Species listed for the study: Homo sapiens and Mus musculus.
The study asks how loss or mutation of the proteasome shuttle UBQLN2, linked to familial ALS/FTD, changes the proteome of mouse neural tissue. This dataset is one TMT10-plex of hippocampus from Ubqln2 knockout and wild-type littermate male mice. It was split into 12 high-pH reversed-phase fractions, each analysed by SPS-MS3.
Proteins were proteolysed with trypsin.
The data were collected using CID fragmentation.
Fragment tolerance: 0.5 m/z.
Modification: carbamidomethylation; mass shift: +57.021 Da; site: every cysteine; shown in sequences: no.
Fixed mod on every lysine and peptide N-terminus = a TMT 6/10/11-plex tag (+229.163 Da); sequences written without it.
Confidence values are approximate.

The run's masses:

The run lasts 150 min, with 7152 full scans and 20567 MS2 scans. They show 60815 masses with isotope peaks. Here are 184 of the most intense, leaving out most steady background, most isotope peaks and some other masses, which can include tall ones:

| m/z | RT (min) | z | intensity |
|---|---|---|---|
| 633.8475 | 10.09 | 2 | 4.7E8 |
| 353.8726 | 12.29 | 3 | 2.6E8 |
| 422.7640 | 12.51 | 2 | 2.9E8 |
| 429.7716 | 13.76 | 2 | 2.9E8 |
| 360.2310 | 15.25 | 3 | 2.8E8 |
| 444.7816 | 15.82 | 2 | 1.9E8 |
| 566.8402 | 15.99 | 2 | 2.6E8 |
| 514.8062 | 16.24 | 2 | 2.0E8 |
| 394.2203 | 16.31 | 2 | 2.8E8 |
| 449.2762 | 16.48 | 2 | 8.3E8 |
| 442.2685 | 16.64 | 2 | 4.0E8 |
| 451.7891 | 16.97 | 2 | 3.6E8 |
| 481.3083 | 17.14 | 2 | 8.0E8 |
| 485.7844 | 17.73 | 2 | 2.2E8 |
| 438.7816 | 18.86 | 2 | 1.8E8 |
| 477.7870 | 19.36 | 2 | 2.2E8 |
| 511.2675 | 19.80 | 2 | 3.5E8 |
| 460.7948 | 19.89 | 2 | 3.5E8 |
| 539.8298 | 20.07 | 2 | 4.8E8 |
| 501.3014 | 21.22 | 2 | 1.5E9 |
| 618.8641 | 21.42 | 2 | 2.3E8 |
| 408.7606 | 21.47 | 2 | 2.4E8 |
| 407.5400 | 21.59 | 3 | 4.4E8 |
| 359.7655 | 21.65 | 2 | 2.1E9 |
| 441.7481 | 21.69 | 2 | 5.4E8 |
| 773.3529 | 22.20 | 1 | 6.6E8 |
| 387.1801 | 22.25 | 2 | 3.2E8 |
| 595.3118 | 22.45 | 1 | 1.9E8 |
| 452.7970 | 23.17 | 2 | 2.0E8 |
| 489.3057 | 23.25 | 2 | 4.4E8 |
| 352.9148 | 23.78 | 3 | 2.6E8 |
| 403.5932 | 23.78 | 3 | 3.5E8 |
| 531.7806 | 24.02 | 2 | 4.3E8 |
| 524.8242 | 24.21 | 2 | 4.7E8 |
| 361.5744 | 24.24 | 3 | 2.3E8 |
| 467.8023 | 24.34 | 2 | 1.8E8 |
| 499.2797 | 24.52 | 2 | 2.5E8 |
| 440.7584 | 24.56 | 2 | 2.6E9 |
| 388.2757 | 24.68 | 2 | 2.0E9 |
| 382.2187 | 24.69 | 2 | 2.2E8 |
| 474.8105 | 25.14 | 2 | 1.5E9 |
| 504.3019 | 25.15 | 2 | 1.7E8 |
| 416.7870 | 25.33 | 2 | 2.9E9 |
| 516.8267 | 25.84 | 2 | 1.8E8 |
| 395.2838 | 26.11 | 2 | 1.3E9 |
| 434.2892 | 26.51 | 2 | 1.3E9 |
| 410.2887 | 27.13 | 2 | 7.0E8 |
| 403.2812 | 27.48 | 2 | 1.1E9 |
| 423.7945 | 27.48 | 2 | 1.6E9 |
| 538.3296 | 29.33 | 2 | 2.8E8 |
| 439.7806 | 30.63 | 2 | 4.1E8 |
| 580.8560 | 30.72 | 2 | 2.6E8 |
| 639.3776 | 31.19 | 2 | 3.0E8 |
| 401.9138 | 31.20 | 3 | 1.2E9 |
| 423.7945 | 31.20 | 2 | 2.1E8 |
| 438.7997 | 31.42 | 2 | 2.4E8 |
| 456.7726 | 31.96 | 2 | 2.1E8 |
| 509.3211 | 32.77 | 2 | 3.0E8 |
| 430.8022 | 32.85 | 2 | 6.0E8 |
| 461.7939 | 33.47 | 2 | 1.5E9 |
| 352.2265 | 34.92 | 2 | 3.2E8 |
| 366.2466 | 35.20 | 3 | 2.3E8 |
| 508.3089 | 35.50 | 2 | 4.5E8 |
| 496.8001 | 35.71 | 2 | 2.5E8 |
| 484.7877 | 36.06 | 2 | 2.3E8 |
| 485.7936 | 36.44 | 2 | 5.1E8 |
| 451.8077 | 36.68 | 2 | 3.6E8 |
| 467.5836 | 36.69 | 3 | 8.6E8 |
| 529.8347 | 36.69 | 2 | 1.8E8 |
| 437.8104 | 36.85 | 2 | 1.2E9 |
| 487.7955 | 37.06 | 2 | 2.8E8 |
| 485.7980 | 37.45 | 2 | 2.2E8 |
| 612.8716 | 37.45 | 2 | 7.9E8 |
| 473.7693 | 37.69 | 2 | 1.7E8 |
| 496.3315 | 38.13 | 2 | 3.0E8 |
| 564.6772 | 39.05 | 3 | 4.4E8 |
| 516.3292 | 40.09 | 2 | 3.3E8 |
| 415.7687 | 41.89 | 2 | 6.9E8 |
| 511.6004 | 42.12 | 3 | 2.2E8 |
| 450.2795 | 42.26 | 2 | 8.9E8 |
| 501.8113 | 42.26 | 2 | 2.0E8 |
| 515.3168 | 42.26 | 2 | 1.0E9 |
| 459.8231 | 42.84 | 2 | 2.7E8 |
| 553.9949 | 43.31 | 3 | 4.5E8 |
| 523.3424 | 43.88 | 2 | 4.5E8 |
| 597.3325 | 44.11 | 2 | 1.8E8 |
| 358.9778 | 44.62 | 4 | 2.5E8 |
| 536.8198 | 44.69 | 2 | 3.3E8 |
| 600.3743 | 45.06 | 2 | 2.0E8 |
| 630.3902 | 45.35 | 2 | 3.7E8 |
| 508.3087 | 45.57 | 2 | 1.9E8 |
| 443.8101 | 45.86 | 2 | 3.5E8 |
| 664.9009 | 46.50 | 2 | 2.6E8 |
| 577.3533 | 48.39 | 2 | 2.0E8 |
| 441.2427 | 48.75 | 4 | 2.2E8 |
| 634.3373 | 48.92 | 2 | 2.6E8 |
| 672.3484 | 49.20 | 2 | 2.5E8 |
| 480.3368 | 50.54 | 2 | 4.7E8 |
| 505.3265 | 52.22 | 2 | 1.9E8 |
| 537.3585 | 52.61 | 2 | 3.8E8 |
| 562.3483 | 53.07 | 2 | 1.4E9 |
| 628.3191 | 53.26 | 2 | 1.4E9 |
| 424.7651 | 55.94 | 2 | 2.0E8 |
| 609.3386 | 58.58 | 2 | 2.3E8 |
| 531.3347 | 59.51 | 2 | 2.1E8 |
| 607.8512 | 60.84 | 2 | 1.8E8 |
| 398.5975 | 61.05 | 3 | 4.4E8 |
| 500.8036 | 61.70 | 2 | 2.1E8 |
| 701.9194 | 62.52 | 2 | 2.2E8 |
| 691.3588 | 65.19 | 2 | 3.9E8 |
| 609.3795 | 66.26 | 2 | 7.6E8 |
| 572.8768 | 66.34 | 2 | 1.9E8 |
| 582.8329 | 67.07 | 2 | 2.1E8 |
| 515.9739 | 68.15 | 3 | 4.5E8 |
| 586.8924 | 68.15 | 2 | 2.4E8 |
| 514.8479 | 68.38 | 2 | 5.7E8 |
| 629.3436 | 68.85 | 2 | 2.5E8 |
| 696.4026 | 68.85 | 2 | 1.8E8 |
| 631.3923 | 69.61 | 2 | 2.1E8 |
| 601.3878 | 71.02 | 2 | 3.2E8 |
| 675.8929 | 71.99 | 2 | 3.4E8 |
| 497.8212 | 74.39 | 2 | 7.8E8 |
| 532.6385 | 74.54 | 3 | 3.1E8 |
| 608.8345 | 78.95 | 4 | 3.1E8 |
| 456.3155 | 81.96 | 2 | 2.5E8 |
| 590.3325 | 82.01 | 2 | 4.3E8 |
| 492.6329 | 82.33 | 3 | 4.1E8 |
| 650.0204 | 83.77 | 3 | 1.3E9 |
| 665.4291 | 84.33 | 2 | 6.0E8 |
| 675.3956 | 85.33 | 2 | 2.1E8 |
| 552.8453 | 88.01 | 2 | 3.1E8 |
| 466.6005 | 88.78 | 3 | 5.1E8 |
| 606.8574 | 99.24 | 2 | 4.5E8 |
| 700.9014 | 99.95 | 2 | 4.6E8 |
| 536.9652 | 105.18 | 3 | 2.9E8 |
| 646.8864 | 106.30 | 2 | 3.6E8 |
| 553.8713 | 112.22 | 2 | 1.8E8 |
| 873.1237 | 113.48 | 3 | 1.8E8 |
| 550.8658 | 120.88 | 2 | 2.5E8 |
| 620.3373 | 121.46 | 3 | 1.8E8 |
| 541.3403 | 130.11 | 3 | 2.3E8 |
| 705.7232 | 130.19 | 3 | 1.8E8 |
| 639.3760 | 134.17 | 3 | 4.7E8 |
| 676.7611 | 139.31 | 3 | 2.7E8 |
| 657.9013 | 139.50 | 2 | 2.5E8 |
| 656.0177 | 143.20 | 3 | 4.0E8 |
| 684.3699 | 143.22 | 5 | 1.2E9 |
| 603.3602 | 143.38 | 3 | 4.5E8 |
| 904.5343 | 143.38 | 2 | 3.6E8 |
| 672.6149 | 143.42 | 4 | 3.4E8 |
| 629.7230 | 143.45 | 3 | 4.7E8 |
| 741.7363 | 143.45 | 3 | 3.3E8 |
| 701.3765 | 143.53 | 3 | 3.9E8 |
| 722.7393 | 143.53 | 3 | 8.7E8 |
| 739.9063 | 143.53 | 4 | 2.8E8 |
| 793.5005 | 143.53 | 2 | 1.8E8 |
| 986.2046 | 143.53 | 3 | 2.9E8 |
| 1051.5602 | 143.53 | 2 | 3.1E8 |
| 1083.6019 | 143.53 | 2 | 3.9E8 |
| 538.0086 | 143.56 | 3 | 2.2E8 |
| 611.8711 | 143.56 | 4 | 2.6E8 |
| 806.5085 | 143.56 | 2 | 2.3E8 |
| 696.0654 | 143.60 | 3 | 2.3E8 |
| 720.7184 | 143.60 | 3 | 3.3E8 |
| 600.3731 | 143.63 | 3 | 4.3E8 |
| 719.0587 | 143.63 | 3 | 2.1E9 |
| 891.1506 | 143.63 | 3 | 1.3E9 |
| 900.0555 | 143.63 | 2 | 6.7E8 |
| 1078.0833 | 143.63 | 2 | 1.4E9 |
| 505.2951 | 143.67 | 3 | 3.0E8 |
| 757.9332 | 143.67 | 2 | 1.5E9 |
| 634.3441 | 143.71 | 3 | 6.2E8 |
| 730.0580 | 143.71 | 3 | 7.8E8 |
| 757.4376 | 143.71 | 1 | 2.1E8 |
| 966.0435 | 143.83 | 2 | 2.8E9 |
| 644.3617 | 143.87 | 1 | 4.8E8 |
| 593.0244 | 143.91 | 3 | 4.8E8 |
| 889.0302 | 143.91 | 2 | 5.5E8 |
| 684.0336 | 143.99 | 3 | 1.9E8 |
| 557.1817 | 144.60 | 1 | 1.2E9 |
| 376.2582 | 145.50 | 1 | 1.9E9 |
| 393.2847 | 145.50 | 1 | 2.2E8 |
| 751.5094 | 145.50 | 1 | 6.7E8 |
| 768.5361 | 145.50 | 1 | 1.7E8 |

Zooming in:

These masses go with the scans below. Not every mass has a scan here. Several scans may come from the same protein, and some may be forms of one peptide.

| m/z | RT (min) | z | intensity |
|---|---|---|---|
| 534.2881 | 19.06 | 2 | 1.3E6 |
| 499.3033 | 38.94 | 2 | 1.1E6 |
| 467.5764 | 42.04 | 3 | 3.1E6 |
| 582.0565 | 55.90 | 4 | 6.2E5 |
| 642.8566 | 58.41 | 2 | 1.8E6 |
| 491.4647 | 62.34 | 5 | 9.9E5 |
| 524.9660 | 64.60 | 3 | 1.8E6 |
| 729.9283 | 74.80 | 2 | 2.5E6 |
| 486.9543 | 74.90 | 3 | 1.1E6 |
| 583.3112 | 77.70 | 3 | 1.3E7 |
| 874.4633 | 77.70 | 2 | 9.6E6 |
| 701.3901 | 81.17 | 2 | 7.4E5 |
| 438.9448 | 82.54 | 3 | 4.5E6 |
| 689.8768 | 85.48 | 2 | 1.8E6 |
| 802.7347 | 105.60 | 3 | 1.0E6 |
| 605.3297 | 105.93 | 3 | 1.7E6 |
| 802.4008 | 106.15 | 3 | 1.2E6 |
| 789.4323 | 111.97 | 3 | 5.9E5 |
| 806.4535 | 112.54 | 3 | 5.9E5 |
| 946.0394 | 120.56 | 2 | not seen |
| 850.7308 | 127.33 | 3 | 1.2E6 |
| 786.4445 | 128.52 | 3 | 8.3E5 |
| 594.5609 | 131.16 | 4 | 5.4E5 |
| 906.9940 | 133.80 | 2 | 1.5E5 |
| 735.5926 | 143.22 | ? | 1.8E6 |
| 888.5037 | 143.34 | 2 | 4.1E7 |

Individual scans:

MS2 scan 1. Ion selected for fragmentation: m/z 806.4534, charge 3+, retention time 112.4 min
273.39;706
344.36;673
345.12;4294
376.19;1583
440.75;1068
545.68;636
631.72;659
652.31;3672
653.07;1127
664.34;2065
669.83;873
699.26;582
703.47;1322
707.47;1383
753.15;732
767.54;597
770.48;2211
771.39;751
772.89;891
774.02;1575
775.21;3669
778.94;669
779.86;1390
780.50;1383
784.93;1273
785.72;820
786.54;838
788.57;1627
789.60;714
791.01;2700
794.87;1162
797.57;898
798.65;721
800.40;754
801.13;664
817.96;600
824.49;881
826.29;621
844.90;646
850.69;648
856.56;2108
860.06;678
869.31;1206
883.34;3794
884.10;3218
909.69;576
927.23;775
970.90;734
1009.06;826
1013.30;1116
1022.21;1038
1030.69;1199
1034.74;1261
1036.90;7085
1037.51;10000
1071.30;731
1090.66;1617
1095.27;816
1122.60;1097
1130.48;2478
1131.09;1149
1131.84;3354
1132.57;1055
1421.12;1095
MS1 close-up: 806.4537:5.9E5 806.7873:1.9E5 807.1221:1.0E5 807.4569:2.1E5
Assignments: {"345.12": "b1+", "376.19": "y1+", "545.68": "y7++", "652.31": "y3+", "664.34": "b11++", "699.26": "b5+", "767.54": "y4+", "770.48": "a6+", "775.21": "y11++", "780.50": "b6-H2O+", "800.40": "precursor-H2O+++", "860.06": "y13++", "883.34": "b15++", "909.69": "y14++", "1009.06": "y16++", "1037.51": "y17++", "1090.66": "y7+"}
Best candidate: N(+0.98)GVVVVATSNRPPEDLYK (80%)
Source protein: AFG1-like ATPase (Afg1l, Q3V384), if the peptide is right

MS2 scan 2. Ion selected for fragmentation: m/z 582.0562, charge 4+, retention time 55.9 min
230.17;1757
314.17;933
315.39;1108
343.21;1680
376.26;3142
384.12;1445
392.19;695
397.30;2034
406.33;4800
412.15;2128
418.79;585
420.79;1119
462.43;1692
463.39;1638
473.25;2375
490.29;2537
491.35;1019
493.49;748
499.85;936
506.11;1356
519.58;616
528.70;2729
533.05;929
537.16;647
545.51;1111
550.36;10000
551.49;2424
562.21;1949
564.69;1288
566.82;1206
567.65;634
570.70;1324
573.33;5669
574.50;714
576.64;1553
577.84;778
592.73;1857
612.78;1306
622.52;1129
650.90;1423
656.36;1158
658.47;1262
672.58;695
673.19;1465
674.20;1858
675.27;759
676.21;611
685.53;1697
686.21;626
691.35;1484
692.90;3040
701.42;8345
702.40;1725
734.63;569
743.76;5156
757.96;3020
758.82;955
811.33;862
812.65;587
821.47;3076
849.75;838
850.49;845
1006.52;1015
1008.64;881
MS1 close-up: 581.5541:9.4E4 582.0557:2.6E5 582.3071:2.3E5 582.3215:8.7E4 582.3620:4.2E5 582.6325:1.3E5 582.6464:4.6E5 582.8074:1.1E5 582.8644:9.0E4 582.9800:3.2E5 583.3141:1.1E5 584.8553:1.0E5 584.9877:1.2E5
Assignments: {"314.17": "y3++", "376.26": "y1+", "406.33": "b5++", "420.79": "y5++", "473.25": "y2-NH3+", "490.29": "y2+", "491.35": "y2+ isotope", "573.33": "b3+", "574.50": "b3+ isotope", "612.78": "b14+++ or b9-H2O++", "622.52": "y8++", "650.90": "b15+++", "656.36": "b4-H2O+", "673.19": "y9++", "674.20": "b4+", "675.27": "b4+ isotope", "686.21": "b10++", "701.42": "y10++", "743.76": "b11++", "757.96": "y11++", "811.33": "b5+"}
Best candidate: TEITHLGTCQDVNHNK (99%)
Source protein: Desmoplakin (Dsp, E9Q557)

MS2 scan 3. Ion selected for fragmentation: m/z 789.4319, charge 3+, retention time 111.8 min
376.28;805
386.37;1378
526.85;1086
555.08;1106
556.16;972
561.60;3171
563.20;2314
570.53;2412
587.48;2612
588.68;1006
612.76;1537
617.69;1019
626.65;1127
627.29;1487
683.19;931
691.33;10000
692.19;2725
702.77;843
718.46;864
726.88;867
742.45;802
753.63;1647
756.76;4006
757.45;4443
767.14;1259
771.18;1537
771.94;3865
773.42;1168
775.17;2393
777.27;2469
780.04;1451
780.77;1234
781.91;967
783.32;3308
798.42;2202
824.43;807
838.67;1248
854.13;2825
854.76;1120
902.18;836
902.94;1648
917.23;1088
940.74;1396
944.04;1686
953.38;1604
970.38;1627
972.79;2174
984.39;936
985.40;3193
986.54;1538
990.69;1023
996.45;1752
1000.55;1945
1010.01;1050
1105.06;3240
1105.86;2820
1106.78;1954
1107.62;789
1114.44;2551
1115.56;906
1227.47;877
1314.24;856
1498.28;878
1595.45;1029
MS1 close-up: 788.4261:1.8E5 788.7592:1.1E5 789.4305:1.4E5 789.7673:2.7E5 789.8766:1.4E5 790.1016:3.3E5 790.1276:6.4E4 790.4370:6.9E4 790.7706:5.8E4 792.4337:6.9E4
Assignments: {"386.37": "b3++", "526.85": "b6++", "563.20": "y5+", "570.53": "b7++", "587.48": "b1+", "627.29": "b8++", "691.33": "y6+", "692.19": "y6+ isotope", "756.76": "b10++", "783.32": "precursor-H2O+++", "798.42": "y14++", "838.67": "b11++", "902.94": "b12++", "944.04": "b13-H2O++", "985.40": "y8+", "986.54": "y8+ isotope", "1000.55": "b14-H2O++", "1010.01": "b14++", "1114.44": "y9+", "1115.56": "y9+ isotope", "1227.47": "y10+"}
Best candidate: KPSPPSSLEMYQTLSSR (99%)
Source protein: Stromal interaction molecule 2 (Stim2, P83093)

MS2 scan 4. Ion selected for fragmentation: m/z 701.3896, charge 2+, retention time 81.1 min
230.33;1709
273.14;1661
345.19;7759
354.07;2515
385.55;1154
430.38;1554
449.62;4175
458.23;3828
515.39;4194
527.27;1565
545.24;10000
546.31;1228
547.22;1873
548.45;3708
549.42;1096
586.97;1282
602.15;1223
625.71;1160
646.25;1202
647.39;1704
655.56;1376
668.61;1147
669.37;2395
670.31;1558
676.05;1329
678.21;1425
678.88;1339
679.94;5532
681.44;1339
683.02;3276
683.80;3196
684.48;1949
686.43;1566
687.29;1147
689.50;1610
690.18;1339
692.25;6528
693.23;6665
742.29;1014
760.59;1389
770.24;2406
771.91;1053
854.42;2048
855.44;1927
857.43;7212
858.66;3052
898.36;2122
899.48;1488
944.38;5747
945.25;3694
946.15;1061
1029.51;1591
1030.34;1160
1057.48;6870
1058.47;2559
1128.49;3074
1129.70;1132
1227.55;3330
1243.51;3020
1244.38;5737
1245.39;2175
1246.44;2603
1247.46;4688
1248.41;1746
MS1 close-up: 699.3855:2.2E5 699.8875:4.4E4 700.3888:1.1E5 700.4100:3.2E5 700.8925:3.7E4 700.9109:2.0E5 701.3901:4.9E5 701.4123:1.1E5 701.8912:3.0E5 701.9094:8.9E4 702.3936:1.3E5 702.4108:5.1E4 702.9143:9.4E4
Assignments: {"345.19": "b1+", "458.23": "b2+", "527.27": "b3-H2O+", "545.24": "b3+", "546.31": "b3+ isotope", "692.25": "precursor-H2O++", "742.29": "a5+ or y6-H2O+", "770.24": "b5+", "857.43": "y7+", "898.36": "b6+", "899.48": "b6+ isotope", "944.38": "y8+", "945.25": "y8+ isotope", "1029.51": "b7+", "1030.34": "b7+ isotope", "1057.48": "y9+", "1058.47": "y9+ isotope", "1128.49": "b8+", "1227.55": "b9+"}
Best candidate: DLSPQQMVVR (99%)
Source protein: Histidine--tRNA ligase, mitochondrial (Hars2, Q99KK9)

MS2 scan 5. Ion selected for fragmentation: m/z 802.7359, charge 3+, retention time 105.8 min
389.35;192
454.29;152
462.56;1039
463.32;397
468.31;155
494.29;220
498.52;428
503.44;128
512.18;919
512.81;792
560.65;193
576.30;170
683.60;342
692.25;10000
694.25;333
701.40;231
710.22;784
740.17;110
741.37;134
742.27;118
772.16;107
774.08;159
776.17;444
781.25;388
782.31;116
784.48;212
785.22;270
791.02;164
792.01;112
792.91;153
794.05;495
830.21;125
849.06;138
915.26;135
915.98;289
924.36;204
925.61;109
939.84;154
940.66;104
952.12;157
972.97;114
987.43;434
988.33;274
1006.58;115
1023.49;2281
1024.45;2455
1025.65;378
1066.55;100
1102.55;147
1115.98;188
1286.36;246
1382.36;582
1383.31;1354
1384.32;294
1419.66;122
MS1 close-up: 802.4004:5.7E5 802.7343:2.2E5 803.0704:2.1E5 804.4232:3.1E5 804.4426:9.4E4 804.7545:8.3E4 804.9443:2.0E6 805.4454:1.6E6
Assignments: {"462.56": "b6++", "494.29": "y7++", "512.18": "b7++", "692.25": "y11++", "694.25": "b4+", "924.36": "b6+", "987.43": "y7+", "988.33": "y7+ isotope", "1023.49": "b7+"}
Best candidate: HTPETEVPPSNPWQNWTR as its M+1 isotope (60%); HTPETEVPPSN(+0.98)PWQNWTR (35%)
Source protein: Leucine-rich repeat-containing protein 7 (Lrrc7, Q80TE7)

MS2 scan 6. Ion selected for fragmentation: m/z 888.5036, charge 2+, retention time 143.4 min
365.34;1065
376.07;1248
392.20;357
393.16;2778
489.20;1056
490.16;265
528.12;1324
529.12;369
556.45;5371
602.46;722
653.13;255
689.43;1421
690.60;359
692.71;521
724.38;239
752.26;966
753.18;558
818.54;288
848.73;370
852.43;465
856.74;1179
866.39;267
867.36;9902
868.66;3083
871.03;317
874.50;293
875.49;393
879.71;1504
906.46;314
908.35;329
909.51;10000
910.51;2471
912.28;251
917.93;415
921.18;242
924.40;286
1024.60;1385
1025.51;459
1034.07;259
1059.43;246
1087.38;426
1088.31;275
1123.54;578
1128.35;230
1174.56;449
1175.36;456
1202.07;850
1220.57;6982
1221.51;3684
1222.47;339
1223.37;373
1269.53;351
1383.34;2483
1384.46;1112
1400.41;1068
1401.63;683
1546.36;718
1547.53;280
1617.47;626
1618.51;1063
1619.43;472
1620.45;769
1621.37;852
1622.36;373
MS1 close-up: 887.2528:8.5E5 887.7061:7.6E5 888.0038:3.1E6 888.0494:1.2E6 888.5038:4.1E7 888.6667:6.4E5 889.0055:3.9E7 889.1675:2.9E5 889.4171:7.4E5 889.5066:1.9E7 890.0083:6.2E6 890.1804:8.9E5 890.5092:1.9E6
Assignments: {"365.34": "a1+", "376.07": "y1+", "393.16": "b1+", "489.20": "y2+", "490.16": "y2+ isotope", "528.12": "a2+", "556.45": "b2+", "602.46": "y3+", "653.13": "b3+", "689.43": "y4+", "690.60": "y4+ isotope", "724.38": "a4+", "752.26": "b4+", "753.18": "b4+ isotope", "852.43": "y5+", "867.36": "b5+", "879.71": "precursor-H2O++", "906.46": "b6-H2O+", "909.51": "y6+", "910.51": "y6+ isotope", "924.40": "b6+", "1024.60": "y7+", "1025.51": "y7+ isotope", "1059.43": "a7+", "1087.38": "b7+", "1088.31": "b7+ isotope", "1123.54": "y8+", "1174.56": "b8+", "1220.57": "y9+", "1221.51": "y9+ isotope", "1269.53": "b9-H2O+", "1400.41": "b10+"}
Best candidate: YYPVDGYSLLK (99%)
Source protein: Isoform 2 of Ankyrin repeat and sterile alpha motif domain-containing protein 1B (Anks1b, Q8BIZ1-2) (or a close relative)

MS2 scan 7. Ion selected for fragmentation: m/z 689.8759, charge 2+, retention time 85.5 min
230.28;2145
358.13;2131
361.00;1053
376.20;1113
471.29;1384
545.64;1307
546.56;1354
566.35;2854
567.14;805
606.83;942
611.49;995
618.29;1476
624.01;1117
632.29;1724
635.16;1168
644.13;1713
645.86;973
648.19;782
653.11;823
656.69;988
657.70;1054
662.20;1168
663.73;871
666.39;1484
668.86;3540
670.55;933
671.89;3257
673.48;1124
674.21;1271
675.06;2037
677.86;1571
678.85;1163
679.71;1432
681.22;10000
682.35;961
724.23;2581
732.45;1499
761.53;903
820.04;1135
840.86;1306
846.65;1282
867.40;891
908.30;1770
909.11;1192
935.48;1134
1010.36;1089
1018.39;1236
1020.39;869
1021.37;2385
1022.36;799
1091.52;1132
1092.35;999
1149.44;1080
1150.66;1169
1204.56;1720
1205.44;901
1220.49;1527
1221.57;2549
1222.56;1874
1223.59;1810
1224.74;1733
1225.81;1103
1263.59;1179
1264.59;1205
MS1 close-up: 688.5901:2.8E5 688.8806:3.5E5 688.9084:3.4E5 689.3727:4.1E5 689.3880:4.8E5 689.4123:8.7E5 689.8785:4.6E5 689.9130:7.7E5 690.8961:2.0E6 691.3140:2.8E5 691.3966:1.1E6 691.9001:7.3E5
Assignments: {"358.13": "b1+", "471.29": "b2+", "618.29": "b3+", "681.22": "precursor-H2O++", "732.45": "b4+", "908.30": "y7+", "909.11": "y7+ isotope", "1020.39": "b6+", "1021.37": "y8+", "1022.36": "y8+ isotope", "1091.52": "b7+", "1204.56": "b8+", "1205.44": "b8+ isotope"}
Best candidate: QLFNCQALR (99%)
Source protein: Leucine-rich repeat-containing protein 7 (Lrrc7, Q80TE7)

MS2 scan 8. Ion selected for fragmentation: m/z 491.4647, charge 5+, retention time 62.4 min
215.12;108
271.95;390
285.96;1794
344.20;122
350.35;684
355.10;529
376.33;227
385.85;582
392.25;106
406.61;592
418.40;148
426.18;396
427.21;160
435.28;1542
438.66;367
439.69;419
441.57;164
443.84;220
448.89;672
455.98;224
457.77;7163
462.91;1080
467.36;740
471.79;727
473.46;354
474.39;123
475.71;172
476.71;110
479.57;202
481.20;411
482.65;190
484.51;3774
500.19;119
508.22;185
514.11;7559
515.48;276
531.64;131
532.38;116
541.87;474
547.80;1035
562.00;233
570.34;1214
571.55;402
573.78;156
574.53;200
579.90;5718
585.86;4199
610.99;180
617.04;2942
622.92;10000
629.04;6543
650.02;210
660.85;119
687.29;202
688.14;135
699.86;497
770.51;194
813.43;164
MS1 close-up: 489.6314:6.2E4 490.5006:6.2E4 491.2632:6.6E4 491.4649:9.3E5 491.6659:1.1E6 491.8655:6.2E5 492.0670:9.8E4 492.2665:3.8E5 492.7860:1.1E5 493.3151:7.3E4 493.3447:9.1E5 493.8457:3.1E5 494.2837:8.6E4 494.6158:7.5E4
Assignments: {"285.96": "b3++", "426.18": "y5++", "439.69": "b2-H2O+", "457.77": "b2+", "629.04": "y14+++", "699.86": "b4+"}
Best candidate: NILENTPENHPDHSHLK (95%)
Source protein: Intersectin-1 (Itsn1, Q9Z0R4)

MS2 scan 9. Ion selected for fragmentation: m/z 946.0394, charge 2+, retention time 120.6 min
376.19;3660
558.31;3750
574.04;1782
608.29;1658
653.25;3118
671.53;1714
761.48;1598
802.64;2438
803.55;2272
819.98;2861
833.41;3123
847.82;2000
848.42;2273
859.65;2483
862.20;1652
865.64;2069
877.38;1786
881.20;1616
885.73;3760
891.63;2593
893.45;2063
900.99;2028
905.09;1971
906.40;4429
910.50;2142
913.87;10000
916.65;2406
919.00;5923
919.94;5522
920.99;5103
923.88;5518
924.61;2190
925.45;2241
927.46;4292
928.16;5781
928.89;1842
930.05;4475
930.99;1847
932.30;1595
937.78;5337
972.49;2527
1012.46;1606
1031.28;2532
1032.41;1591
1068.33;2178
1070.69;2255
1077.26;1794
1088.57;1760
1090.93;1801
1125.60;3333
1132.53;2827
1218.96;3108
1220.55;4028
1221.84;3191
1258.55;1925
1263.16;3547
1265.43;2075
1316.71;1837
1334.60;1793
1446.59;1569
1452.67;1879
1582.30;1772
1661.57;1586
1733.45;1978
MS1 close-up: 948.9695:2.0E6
Assignments: {"376.19": "y1+", "558.31": "b3+", "761.48": "y5+", "937.78": "precursor-NH3++", "972.49": "b7+", "1012.46": "b8-NH3+", "1220.55": "y10+", "1258.55": "b10+", "1316.71": "y11-NH3+"}
Best candidate: NTLIMGLGTQGAEK (99%)
Source protein: E3 ubiquitin-protein ligase MIB1 (Mib1, Q80SY4)

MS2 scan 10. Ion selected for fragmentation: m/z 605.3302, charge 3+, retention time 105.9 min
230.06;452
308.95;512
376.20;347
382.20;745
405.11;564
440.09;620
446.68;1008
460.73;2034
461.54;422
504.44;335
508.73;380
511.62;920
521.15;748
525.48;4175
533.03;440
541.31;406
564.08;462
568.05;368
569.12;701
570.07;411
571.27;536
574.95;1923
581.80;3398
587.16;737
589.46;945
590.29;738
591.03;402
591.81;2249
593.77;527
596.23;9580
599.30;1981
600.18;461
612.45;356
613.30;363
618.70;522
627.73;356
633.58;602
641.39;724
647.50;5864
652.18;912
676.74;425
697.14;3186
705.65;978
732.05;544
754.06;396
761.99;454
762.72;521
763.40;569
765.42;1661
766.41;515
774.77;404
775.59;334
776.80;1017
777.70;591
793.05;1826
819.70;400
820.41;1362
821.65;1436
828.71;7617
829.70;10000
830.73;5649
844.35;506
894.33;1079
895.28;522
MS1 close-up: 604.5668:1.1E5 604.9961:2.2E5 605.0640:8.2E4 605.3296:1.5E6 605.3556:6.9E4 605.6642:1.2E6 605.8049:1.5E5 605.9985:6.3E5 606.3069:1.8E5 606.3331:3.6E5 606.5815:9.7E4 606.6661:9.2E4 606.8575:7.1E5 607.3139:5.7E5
Assignments: {"460.73": "b4++", "521.15": "y4+", "525.48": "b5++", "581.80": "b6++", "599.30": "precursor-H2O+++", "647.50": "b7++", "652.18": "y5+", "697.14": "b8++", "765.42": "y6+", "766.41": "y6+ isotope", "776.80": "b9++", "820.41": "b10++", "894.33": "y7+", "895.28": "y7+ isotope"}
Best candidate: GKFEELMVCSR (99%)
Source protein: Huntingtin-interacting protein 1 (Hip1, Q8VD75)

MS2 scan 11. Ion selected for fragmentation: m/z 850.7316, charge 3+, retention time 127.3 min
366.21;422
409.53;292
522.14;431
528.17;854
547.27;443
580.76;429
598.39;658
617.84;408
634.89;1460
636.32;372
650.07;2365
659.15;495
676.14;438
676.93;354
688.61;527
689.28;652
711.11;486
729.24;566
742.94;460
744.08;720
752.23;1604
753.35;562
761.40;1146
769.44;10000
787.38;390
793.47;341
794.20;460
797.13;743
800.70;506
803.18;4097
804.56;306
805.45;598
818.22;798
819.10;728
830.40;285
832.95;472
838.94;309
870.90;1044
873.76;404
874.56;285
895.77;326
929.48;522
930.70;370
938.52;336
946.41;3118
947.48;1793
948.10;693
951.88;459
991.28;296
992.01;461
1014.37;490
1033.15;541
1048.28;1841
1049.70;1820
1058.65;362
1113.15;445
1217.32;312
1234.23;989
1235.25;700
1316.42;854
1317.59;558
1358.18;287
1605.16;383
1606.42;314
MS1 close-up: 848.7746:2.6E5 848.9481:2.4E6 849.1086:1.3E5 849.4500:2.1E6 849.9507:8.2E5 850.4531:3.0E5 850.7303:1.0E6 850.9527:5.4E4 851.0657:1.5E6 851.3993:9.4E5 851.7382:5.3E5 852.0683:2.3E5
Assignments: {"547.27": "y4+", "598.39": "b4+", "617.84": "y10++", "650.07": "b10-H2O++", "676.14": "y5+", "752.23": "b11++", "761.40": "b5+", "803.18": "y13++", "818.22": "b6+", "946.41": "b7+", "947.48": "b7+ isotope", "991.28": "y8+", "1048.28": "y9+", "1234.23": "y10+", "1235.25": "y10+ isotope", "1316.42": "b10+", "1317.59": "b10+ isotope"}
Best candidate: GTPLYGQPSWWGDAEEDEQR (99%)
Source protein: Centrosomal protein of 170 kDa (Cep170, Q6A065)

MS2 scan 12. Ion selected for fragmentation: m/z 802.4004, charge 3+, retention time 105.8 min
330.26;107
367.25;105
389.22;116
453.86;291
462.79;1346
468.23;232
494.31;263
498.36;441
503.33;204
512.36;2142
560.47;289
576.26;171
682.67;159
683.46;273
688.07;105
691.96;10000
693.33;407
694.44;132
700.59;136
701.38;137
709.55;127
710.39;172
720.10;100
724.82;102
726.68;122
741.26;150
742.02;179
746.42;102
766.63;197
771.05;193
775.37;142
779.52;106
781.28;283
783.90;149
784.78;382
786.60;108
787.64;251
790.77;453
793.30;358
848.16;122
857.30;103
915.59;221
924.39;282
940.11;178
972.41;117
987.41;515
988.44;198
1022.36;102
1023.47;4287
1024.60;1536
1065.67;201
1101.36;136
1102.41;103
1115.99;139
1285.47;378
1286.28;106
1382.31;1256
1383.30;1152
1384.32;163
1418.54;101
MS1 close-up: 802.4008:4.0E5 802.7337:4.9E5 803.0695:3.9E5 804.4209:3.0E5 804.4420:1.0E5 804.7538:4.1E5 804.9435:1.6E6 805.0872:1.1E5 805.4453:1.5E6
Assignments: {"462.79": "b6++", "468.23": "b2+", "494.31": "y7++", "512.36": "b7++", "691.96": "y11++", "915.59": "b14++", "924.39": "b6+", "987.41": "y7+", "988.44": "y7+ isotope", "1023.47": "b7+", "1024.60": "b7+ isotope", "1065.67": "b16++", "1285.47": "y10+", "1286.28": "y10+ isotope"}
Best candidate: HTPETEVPPSNPWQNWTR (99%)
Source protein: Leucine-rich repeat-containing protein 7 (Lrrc7, Q80TE7)

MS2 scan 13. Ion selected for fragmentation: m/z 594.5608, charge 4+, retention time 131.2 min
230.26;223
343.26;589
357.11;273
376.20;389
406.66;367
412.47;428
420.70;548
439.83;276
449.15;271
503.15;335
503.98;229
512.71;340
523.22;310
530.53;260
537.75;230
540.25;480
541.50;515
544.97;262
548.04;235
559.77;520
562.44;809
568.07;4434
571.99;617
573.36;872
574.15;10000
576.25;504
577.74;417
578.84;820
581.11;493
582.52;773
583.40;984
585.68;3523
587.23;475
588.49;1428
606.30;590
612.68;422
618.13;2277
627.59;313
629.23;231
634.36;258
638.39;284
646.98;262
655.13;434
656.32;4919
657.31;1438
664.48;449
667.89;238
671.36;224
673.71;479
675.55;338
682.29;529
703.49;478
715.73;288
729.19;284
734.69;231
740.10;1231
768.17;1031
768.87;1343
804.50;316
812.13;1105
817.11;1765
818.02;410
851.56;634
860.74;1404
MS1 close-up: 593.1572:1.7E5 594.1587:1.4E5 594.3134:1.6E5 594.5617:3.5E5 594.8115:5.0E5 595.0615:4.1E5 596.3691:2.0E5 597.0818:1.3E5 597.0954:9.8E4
Assignments: {"343.26": "b1+", "540.25": "y4+", "562.44": "b9-H2O++", "568.07": "y15-H2O+++", "574.15": "y15+++", "618.13": "y10++", "656.32": "b4+", "657.31": "b4+ isotope", "740.10": "y12++", "768.87": "y13++", "812.13": "y14++", "860.74": "y15++"}
Best candidate: LPTDPSGDEPIFHISHIDR (99%)
Source protein: Intersectin-1 (Itsn1, Q9Z0R4)

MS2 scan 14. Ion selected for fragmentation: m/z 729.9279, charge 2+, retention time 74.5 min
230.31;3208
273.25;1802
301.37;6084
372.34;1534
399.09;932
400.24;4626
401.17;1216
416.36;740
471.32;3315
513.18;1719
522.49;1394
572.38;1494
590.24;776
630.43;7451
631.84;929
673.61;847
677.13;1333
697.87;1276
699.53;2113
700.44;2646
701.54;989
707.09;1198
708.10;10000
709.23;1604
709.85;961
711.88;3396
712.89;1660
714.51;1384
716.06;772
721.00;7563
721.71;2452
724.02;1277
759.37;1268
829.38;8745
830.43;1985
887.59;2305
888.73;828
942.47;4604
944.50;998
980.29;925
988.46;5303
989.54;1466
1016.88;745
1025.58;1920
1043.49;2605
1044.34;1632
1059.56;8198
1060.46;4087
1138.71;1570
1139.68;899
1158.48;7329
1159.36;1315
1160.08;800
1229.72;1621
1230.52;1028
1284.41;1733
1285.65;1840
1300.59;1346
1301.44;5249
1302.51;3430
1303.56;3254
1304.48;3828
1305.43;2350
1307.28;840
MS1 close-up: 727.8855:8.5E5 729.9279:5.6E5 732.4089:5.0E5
Assignments: {"273.25": "a1+", "301.37": "b1+", "372.34": "a2+", "400.24": "b2+", "401.17": "b2+ isotope", "416.36": "y3+", "471.32": "b3+", "572.38": "b4+", "630.43": "y5+", "700.44": "b5+", "701.54": "b5+ isotope", "721.00": "precursor-H2O++", "721.71": "precursor-NH3++", "759.37": "y6+", "829.38": "b6+", "830.43": "b6+ isotope", "887.59": "y7+", "888.73": "y7+ isotope", "942.47": "b7+", "988.46": "y8+", "989.54": "y8+ isotope", "1025.58": "b8-H2O+", "1043.49": "b8+", "1044.34": "b8+ isotope", "1059.56": "y9+", "1060.46": "y9+ isotope", "1138.71": "b9-H2O+", "1139.68": "b9-H2O+ isotope", "1158.48": "y10+", "1159.36": "y10+ isotope"}
Best candidate: AVATQELTLQR (99%)
Source protein: Activator of 90 kDa heat shock protein ATPase homolog 2 (Ahsa2, Q8N9S3)

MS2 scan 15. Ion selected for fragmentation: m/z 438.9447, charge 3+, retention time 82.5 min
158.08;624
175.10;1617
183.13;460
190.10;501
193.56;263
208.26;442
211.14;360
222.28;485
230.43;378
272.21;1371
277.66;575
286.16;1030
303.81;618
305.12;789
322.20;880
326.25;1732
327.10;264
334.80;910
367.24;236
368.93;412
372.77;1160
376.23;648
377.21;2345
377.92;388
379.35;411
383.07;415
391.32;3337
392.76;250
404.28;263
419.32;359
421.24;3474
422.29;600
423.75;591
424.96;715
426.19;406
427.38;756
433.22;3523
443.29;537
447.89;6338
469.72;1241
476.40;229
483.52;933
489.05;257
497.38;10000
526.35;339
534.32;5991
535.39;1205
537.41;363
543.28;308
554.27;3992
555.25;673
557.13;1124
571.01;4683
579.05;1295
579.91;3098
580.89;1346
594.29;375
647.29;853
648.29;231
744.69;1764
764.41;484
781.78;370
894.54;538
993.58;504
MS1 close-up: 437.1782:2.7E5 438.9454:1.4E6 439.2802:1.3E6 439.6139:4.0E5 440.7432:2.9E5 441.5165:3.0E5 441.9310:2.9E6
Assignments: {"158.08": "y1-NH3+", "175.10": "y1+", "211.14": "y3++", "222.28": "b2++", "286.16": "b3++", "305.12": "y2-NH3+", "322.20": "y2+", "334.80": "b4++", "372.77": "y6++", "391.32": "b5++", "421.24": "y3+", "422.29": "y3+ isotope", "433.22": "precursor-H2O+++", "443.29": "b2+", "447.89": "b6++", "497.38": "b7++", "534.32": "y4+", "535.39": "y4+ isotope", "543.28": "a3+", "554.27": "b3-NH3+", "555.25": "b3-NH3+ isotope", "571.01": "b8++", "647.29": "y5+", "648.29": "y5+ isotope", "764.41": "b5-NH3+", "894.54": "b6+", "993.58": "b7+"}
Best candidate: RGQPLLVFR (99%)
Source protein: D-3-phosphoglycerate dehydrogenase (Phgdh, Q61753)

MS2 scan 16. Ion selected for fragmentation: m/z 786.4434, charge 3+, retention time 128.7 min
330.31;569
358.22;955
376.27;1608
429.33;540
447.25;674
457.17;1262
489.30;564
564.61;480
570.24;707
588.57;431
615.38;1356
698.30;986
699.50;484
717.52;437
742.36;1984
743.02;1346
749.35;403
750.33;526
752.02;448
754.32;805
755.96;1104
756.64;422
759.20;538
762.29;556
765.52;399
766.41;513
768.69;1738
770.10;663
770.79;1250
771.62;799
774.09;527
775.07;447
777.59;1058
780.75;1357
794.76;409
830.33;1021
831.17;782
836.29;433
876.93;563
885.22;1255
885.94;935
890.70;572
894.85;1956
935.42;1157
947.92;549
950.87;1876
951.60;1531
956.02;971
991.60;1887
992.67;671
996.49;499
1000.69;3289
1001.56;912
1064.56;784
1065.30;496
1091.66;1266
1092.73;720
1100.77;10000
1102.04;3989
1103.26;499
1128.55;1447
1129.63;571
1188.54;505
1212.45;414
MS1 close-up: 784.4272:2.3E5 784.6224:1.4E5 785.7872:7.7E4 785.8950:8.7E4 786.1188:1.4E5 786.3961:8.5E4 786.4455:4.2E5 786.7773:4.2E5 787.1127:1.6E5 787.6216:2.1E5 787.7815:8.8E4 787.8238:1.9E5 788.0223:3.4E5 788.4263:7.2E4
Assignments: {"358.22": "b1+", "376.27": "y1+", "457.17": "b2+", "489.30": "y2+", "570.24": "b3+", "615.38": "b9++", "698.30": "b4+", "717.52": "y4+", "766.41": "y10++", "780.75": "precursor-H2O+++", "794.76": "y11++", "830.33": "y12++", "894.85": "y13++", "935.42": "b14++", "950.87": "y14++", "991.60": "b15++ or y15-H2O++", "1000.69": "y15++", "1128.55": "y7+", "1129.63": "y7+ isotope"}
Best candidate: QVLQAGCSRPWQEVLK (99%)
Source protein: Angiotensin-converting enzyme (Ace, P09470)

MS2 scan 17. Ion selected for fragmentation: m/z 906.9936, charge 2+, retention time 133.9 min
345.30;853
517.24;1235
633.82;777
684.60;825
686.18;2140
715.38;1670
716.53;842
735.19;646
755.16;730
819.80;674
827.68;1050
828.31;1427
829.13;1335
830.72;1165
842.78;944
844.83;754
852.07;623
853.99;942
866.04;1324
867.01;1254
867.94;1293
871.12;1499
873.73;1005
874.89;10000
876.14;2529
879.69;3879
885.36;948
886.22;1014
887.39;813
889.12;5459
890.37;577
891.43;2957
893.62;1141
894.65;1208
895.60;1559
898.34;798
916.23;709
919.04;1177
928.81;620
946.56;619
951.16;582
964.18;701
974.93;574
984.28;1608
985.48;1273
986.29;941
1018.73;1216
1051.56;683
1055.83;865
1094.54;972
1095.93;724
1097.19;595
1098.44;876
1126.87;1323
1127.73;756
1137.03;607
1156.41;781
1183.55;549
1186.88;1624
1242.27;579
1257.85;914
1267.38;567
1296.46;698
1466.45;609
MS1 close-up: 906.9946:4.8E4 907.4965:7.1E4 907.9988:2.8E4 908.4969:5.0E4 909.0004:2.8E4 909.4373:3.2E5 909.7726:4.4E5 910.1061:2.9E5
Assignments: -
Best candidate: none found

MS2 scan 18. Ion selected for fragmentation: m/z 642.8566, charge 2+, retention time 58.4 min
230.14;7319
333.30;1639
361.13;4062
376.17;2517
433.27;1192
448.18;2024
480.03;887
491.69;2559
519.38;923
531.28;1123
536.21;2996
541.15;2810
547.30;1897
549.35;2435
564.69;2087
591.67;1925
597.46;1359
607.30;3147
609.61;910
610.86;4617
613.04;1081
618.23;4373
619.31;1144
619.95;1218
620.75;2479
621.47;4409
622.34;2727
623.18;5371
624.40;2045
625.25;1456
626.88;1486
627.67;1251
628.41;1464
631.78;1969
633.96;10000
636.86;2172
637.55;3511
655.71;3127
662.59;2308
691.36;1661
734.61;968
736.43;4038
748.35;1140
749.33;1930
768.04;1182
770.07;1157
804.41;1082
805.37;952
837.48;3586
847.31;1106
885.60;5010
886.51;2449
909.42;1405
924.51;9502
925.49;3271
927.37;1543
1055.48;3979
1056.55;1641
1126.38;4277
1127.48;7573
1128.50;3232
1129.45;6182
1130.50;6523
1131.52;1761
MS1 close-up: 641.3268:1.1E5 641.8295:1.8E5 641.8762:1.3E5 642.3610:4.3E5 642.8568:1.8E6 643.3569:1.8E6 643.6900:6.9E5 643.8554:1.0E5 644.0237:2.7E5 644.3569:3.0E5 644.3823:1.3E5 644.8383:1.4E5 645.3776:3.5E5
Assignments: {"333.30": "a1+", "361.13": "b1+", "376.17": "y1+", "448.18": "b2+", "531.28": "b3-H2O+", "536.21": "y2+", "549.35": "b3+", "623.18": "y3+", "633.96": "precursor-H2O++", "736.43": "y4+", "749.33": "b5+", "837.48": "y5+", "909.42": "b6+", "924.51": "y6+", "925.49": "y6+ isotope"}
Best candidate: MSTLSCK (99%)
Source protein: Interleukin-18 (Il18, P70380)

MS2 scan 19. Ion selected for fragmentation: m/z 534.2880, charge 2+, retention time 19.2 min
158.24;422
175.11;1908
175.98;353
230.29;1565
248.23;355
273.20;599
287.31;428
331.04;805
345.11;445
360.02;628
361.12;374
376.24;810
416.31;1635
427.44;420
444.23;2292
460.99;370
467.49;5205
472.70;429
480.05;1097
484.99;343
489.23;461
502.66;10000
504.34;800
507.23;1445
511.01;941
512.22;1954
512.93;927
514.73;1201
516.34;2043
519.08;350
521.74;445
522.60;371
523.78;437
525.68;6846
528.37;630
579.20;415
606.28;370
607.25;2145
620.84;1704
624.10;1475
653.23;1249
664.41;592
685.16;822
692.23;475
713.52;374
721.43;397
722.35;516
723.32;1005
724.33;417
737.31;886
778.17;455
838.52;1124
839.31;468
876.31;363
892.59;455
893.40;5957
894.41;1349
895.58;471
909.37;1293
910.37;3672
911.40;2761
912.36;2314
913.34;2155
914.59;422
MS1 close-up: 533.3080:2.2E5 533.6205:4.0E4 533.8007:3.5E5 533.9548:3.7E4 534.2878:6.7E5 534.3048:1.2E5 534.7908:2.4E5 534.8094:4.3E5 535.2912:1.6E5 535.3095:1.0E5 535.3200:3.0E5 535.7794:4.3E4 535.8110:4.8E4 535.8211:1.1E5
Assignments: {"175.11": "y1+", "331.04": "b1+", "416.31": "a2+", "444.23": "b2+", "525.68": "precursor-H2O++", "606.28": "y5-H2O+", "607.25": "b3+", "624.10": "y5+", "664.41": "b4+", "737.31": "y6+", "876.31": "b6-NH3+", "893.40": "b6+", "894.41": "b6+ isotope"}
Best candidate: TLYGNDR (98%)
Source protein: Glutamate receptor ionotropic, kainate 3 (Grik3, B1AS29)

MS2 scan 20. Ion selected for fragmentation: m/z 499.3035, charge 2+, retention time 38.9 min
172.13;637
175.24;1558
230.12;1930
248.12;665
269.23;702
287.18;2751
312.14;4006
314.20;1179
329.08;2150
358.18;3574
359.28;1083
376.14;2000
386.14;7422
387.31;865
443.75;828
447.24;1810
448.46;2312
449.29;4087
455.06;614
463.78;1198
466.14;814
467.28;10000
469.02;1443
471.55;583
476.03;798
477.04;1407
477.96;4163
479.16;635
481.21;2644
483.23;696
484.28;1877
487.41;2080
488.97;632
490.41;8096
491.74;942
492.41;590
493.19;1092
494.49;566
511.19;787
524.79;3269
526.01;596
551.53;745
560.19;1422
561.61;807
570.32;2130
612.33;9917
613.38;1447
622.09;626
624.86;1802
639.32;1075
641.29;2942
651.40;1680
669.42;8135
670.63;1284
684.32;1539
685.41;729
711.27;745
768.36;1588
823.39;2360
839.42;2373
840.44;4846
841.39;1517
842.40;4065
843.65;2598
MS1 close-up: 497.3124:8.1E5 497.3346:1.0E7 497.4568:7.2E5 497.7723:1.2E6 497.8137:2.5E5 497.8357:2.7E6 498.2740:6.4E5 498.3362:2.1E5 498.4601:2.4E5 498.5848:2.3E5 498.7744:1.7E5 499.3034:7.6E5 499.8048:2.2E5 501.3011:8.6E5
Assignments: {"175.24": "y1+", "287.18": "b1+", "312.14": "y3-NH3+", "329.08": "y3+", "358.18": "a2+", "386.14": "b2+", "387.31": "b2+ isotope", "483.23": "b3+", "490.41": "precursor-H2O++", "570.32": "b4+", "612.33": "y6+", "613.38": "y6+ isotope", "651.40": "b5-H2O+", "669.42": "b5+", "711.27": "y7+", "823.39": "b7+"}
Best candidate: GVPSVPGR (98%)
Source protein: Armadillo repeat-containing X-linked protein 2 (Armcx2, Q6A058)

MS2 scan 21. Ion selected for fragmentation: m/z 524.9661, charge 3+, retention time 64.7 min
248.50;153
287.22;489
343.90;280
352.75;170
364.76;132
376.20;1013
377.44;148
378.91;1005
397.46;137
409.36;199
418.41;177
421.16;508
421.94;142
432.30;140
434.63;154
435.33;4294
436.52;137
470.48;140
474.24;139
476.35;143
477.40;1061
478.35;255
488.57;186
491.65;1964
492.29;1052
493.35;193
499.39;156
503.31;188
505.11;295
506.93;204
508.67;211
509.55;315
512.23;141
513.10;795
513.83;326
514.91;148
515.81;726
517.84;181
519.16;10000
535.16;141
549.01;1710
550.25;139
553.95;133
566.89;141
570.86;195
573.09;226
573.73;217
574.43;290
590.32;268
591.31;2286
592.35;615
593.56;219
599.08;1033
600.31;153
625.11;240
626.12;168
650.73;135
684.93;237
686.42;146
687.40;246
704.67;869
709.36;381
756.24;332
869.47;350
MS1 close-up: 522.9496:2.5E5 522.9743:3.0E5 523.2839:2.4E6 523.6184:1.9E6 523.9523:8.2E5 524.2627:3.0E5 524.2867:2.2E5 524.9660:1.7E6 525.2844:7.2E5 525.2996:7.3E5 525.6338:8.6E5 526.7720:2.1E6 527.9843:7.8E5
Assignments: {"376.20": "y1+", "378.91": "b4++", "435.33": "b5++", "477.40": "y2+", "478.35": "y2+ isotope", "491.65": "b6++", "519.16": "precursor-H2O+++", "549.01": "b7++", "591.31": "y3+", "592.35": "y3+ isotope", "599.08": "y8-H2O++ or b8++", "625.11": "b3+", "704.67": "y4+", "756.24": "b4+", "869.47": "b5+"}
Best candidate: EHEMLLNTK (99%)
Source protein: Keratin-like protein KRT222 (Krt222, Q8CCX5) (or a close relative)

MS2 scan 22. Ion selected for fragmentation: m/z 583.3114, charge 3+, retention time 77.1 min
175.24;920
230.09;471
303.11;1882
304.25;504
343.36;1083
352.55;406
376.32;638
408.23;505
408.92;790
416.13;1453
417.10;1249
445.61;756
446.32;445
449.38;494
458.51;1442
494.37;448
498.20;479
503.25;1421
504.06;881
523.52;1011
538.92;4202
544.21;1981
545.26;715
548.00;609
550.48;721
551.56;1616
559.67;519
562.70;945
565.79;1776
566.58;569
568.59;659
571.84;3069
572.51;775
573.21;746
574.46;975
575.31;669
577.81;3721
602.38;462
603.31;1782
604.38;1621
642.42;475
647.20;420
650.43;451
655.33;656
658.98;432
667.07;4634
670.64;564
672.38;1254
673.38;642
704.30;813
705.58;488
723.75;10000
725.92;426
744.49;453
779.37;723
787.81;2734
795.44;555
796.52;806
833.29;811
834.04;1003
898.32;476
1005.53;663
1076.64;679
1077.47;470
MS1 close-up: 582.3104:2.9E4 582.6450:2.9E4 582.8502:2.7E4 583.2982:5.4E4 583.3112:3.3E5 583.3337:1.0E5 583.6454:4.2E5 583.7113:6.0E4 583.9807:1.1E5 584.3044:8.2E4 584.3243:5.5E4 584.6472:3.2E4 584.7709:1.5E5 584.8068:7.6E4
Assignments: {"175.24": "y1+", "303.11": "y2+", "343.36": "b1+", "416.13": "y3+", "458.51": "y8++", "503.25": "b7++", "538.92": "b8++", "544.21": "y4+", "545.26": "y4+ isotope", "573.21": "y10++", "603.31": "b3+", "667.07": "b10++", "672.38": "y5+", "673.38": "y5+ isotope", "704.30": "b4+", "723.75": "b11++", "787.81": "b12++", "833.29": "b5+", "1005.53": "b7+", "1076.64": "b8+", "1077.47": "b8+ isotope"}
Best candidate: LPYTEGDAQQLQR (99%)
Source protein: Rap1 GTPase-activating protein 1 (Rap1gap, A2ALS5)

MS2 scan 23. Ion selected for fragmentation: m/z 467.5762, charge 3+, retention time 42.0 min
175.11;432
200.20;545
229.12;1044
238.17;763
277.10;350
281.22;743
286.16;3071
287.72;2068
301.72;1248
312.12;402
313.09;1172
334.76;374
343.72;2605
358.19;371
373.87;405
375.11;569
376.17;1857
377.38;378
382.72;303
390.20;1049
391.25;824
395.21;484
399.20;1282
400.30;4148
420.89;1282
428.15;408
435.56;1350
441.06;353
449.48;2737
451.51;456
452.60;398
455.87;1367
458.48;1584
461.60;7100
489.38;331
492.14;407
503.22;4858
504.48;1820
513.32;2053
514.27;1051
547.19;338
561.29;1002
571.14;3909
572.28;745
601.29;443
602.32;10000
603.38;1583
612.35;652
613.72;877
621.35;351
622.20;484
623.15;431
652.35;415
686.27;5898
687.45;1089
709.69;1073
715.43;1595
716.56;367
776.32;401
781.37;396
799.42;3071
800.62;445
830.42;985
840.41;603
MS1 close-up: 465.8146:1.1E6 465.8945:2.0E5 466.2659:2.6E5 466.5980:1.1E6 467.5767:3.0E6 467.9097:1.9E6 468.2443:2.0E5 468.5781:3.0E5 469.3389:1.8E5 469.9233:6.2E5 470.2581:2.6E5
Assignments: {"175.11": "y1+", "286.16": "y5++", "312.12": "y2+", "343.72": "y6++", "390.20": "b1+", "399.20": "y3+", "400.30": "y7++", "461.60": "precursor-H2O+++", "503.22": "b2+", "514.27": "y4+", "571.14": "y5+", "572.28": "y5+ isotope", "602.32": "b3+", "603.38": "b3+ isotope", "613.72": "b9++", "686.27": "y6+", "715.43": "b4+", "716.56": "b4+ isotope", "781.37": "y7-H2O+", "799.42": "y7+", "830.42": "b5+"}
Best candidate: CLVLDGDSHR (99%)
Source protein: Zinc finger FYVE domain-containing protein 21 (Zfyve21, Q8VCM3)

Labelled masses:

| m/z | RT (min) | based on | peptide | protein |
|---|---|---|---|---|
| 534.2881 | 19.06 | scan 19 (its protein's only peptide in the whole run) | TLYGNDR | Grik3 (rests on one peptide) |
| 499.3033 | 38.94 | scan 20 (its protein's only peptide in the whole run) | GVPSVPGR | Armcx2 (rests on one peptide) |
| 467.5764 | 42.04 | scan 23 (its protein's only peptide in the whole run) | CLVLDGDSHR | Zfyve21 (rests on one peptide) |
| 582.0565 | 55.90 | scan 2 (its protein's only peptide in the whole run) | TEITHLGTCQDVNHNK | Dsp (rests on one peptide) |
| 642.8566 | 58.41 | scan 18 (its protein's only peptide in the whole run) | MSTLSCK | Il18 (rests on one peptide) |
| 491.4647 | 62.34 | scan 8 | NILENTPENHPDHSHLK | Itsn1 |
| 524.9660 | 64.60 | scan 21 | EHEMLLNTK | Krt222 (or a close relative) |
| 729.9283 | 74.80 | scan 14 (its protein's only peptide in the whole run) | AVATQELTLQR | Ahsa2 (rests on one peptide) |
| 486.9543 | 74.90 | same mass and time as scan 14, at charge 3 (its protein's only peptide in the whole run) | AVATQELTLQR | Ahsa2 (rests on one peptide) |
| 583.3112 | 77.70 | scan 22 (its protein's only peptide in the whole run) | LPYTEGDAQQLQR | Rap1gap (rests on one peptide) |
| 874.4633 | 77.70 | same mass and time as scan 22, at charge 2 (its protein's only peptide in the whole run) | LPYTEGDAQQLQR | Rap1gap (rests on one peptide) |
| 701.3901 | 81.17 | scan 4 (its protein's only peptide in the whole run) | DLSPQQMVVR | Hars2 (rests on one peptide) |
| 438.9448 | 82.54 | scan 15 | RGQPLLVFR | Phgdh |
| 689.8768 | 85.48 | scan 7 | QLFNCQALR | Lrrc7 |
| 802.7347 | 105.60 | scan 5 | HTPETEVPPSNPWQNWTR as its M+1 isotope (uncertain) | Lrrc7 |
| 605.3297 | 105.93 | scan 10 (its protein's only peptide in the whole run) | GKFEELMVCSR | Hip1 (rests on one peptide) |
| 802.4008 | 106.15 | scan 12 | HTPETEVPPSNPWQNWTR | Lrrc7 |
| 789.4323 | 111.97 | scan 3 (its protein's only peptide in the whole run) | KPSPPSSLEMYQTLSSR | Stim2 (rests on one peptide) |
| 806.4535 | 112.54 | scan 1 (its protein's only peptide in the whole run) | N(+0.98)GVVVVATSNRPPEDLYK (uncertain) | Afg1l, if the peptide is right (rests on one peptide) |
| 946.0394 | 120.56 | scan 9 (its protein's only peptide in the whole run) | NTLIMGLGTQGAEK | Mib1 (rests on one peptide) |
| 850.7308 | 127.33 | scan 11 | GTPLYGQPSWWGDAEEDEQR | Cep170 |
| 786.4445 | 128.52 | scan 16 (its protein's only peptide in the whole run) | QVLQAGCSRPWQEVLK | Ace (rests on one peptide) |
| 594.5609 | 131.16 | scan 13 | LPTDPSGDEPIFHISHIDR | Itsn1 |
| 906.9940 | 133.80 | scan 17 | no label | - |
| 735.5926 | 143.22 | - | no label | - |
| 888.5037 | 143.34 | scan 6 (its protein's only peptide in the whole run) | YYPVDGYSLLK | Anks1b (or a close relative) (rests on one peptide) |

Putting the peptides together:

- Scans 5, 7 and 12: 2 peptides of Leucine-rich repeat-containing protein 7 (Lrrc7, Q80TE7). These scans cover residues 64-72 and 830-847 of its 1490 residues.
- Scans 8 and 13: 2 peptides of Intersectin-1 (Itsn1, Q9Z0R4). These scans cover residues 1384-1400 and 1522-1540 of its 1714 residues.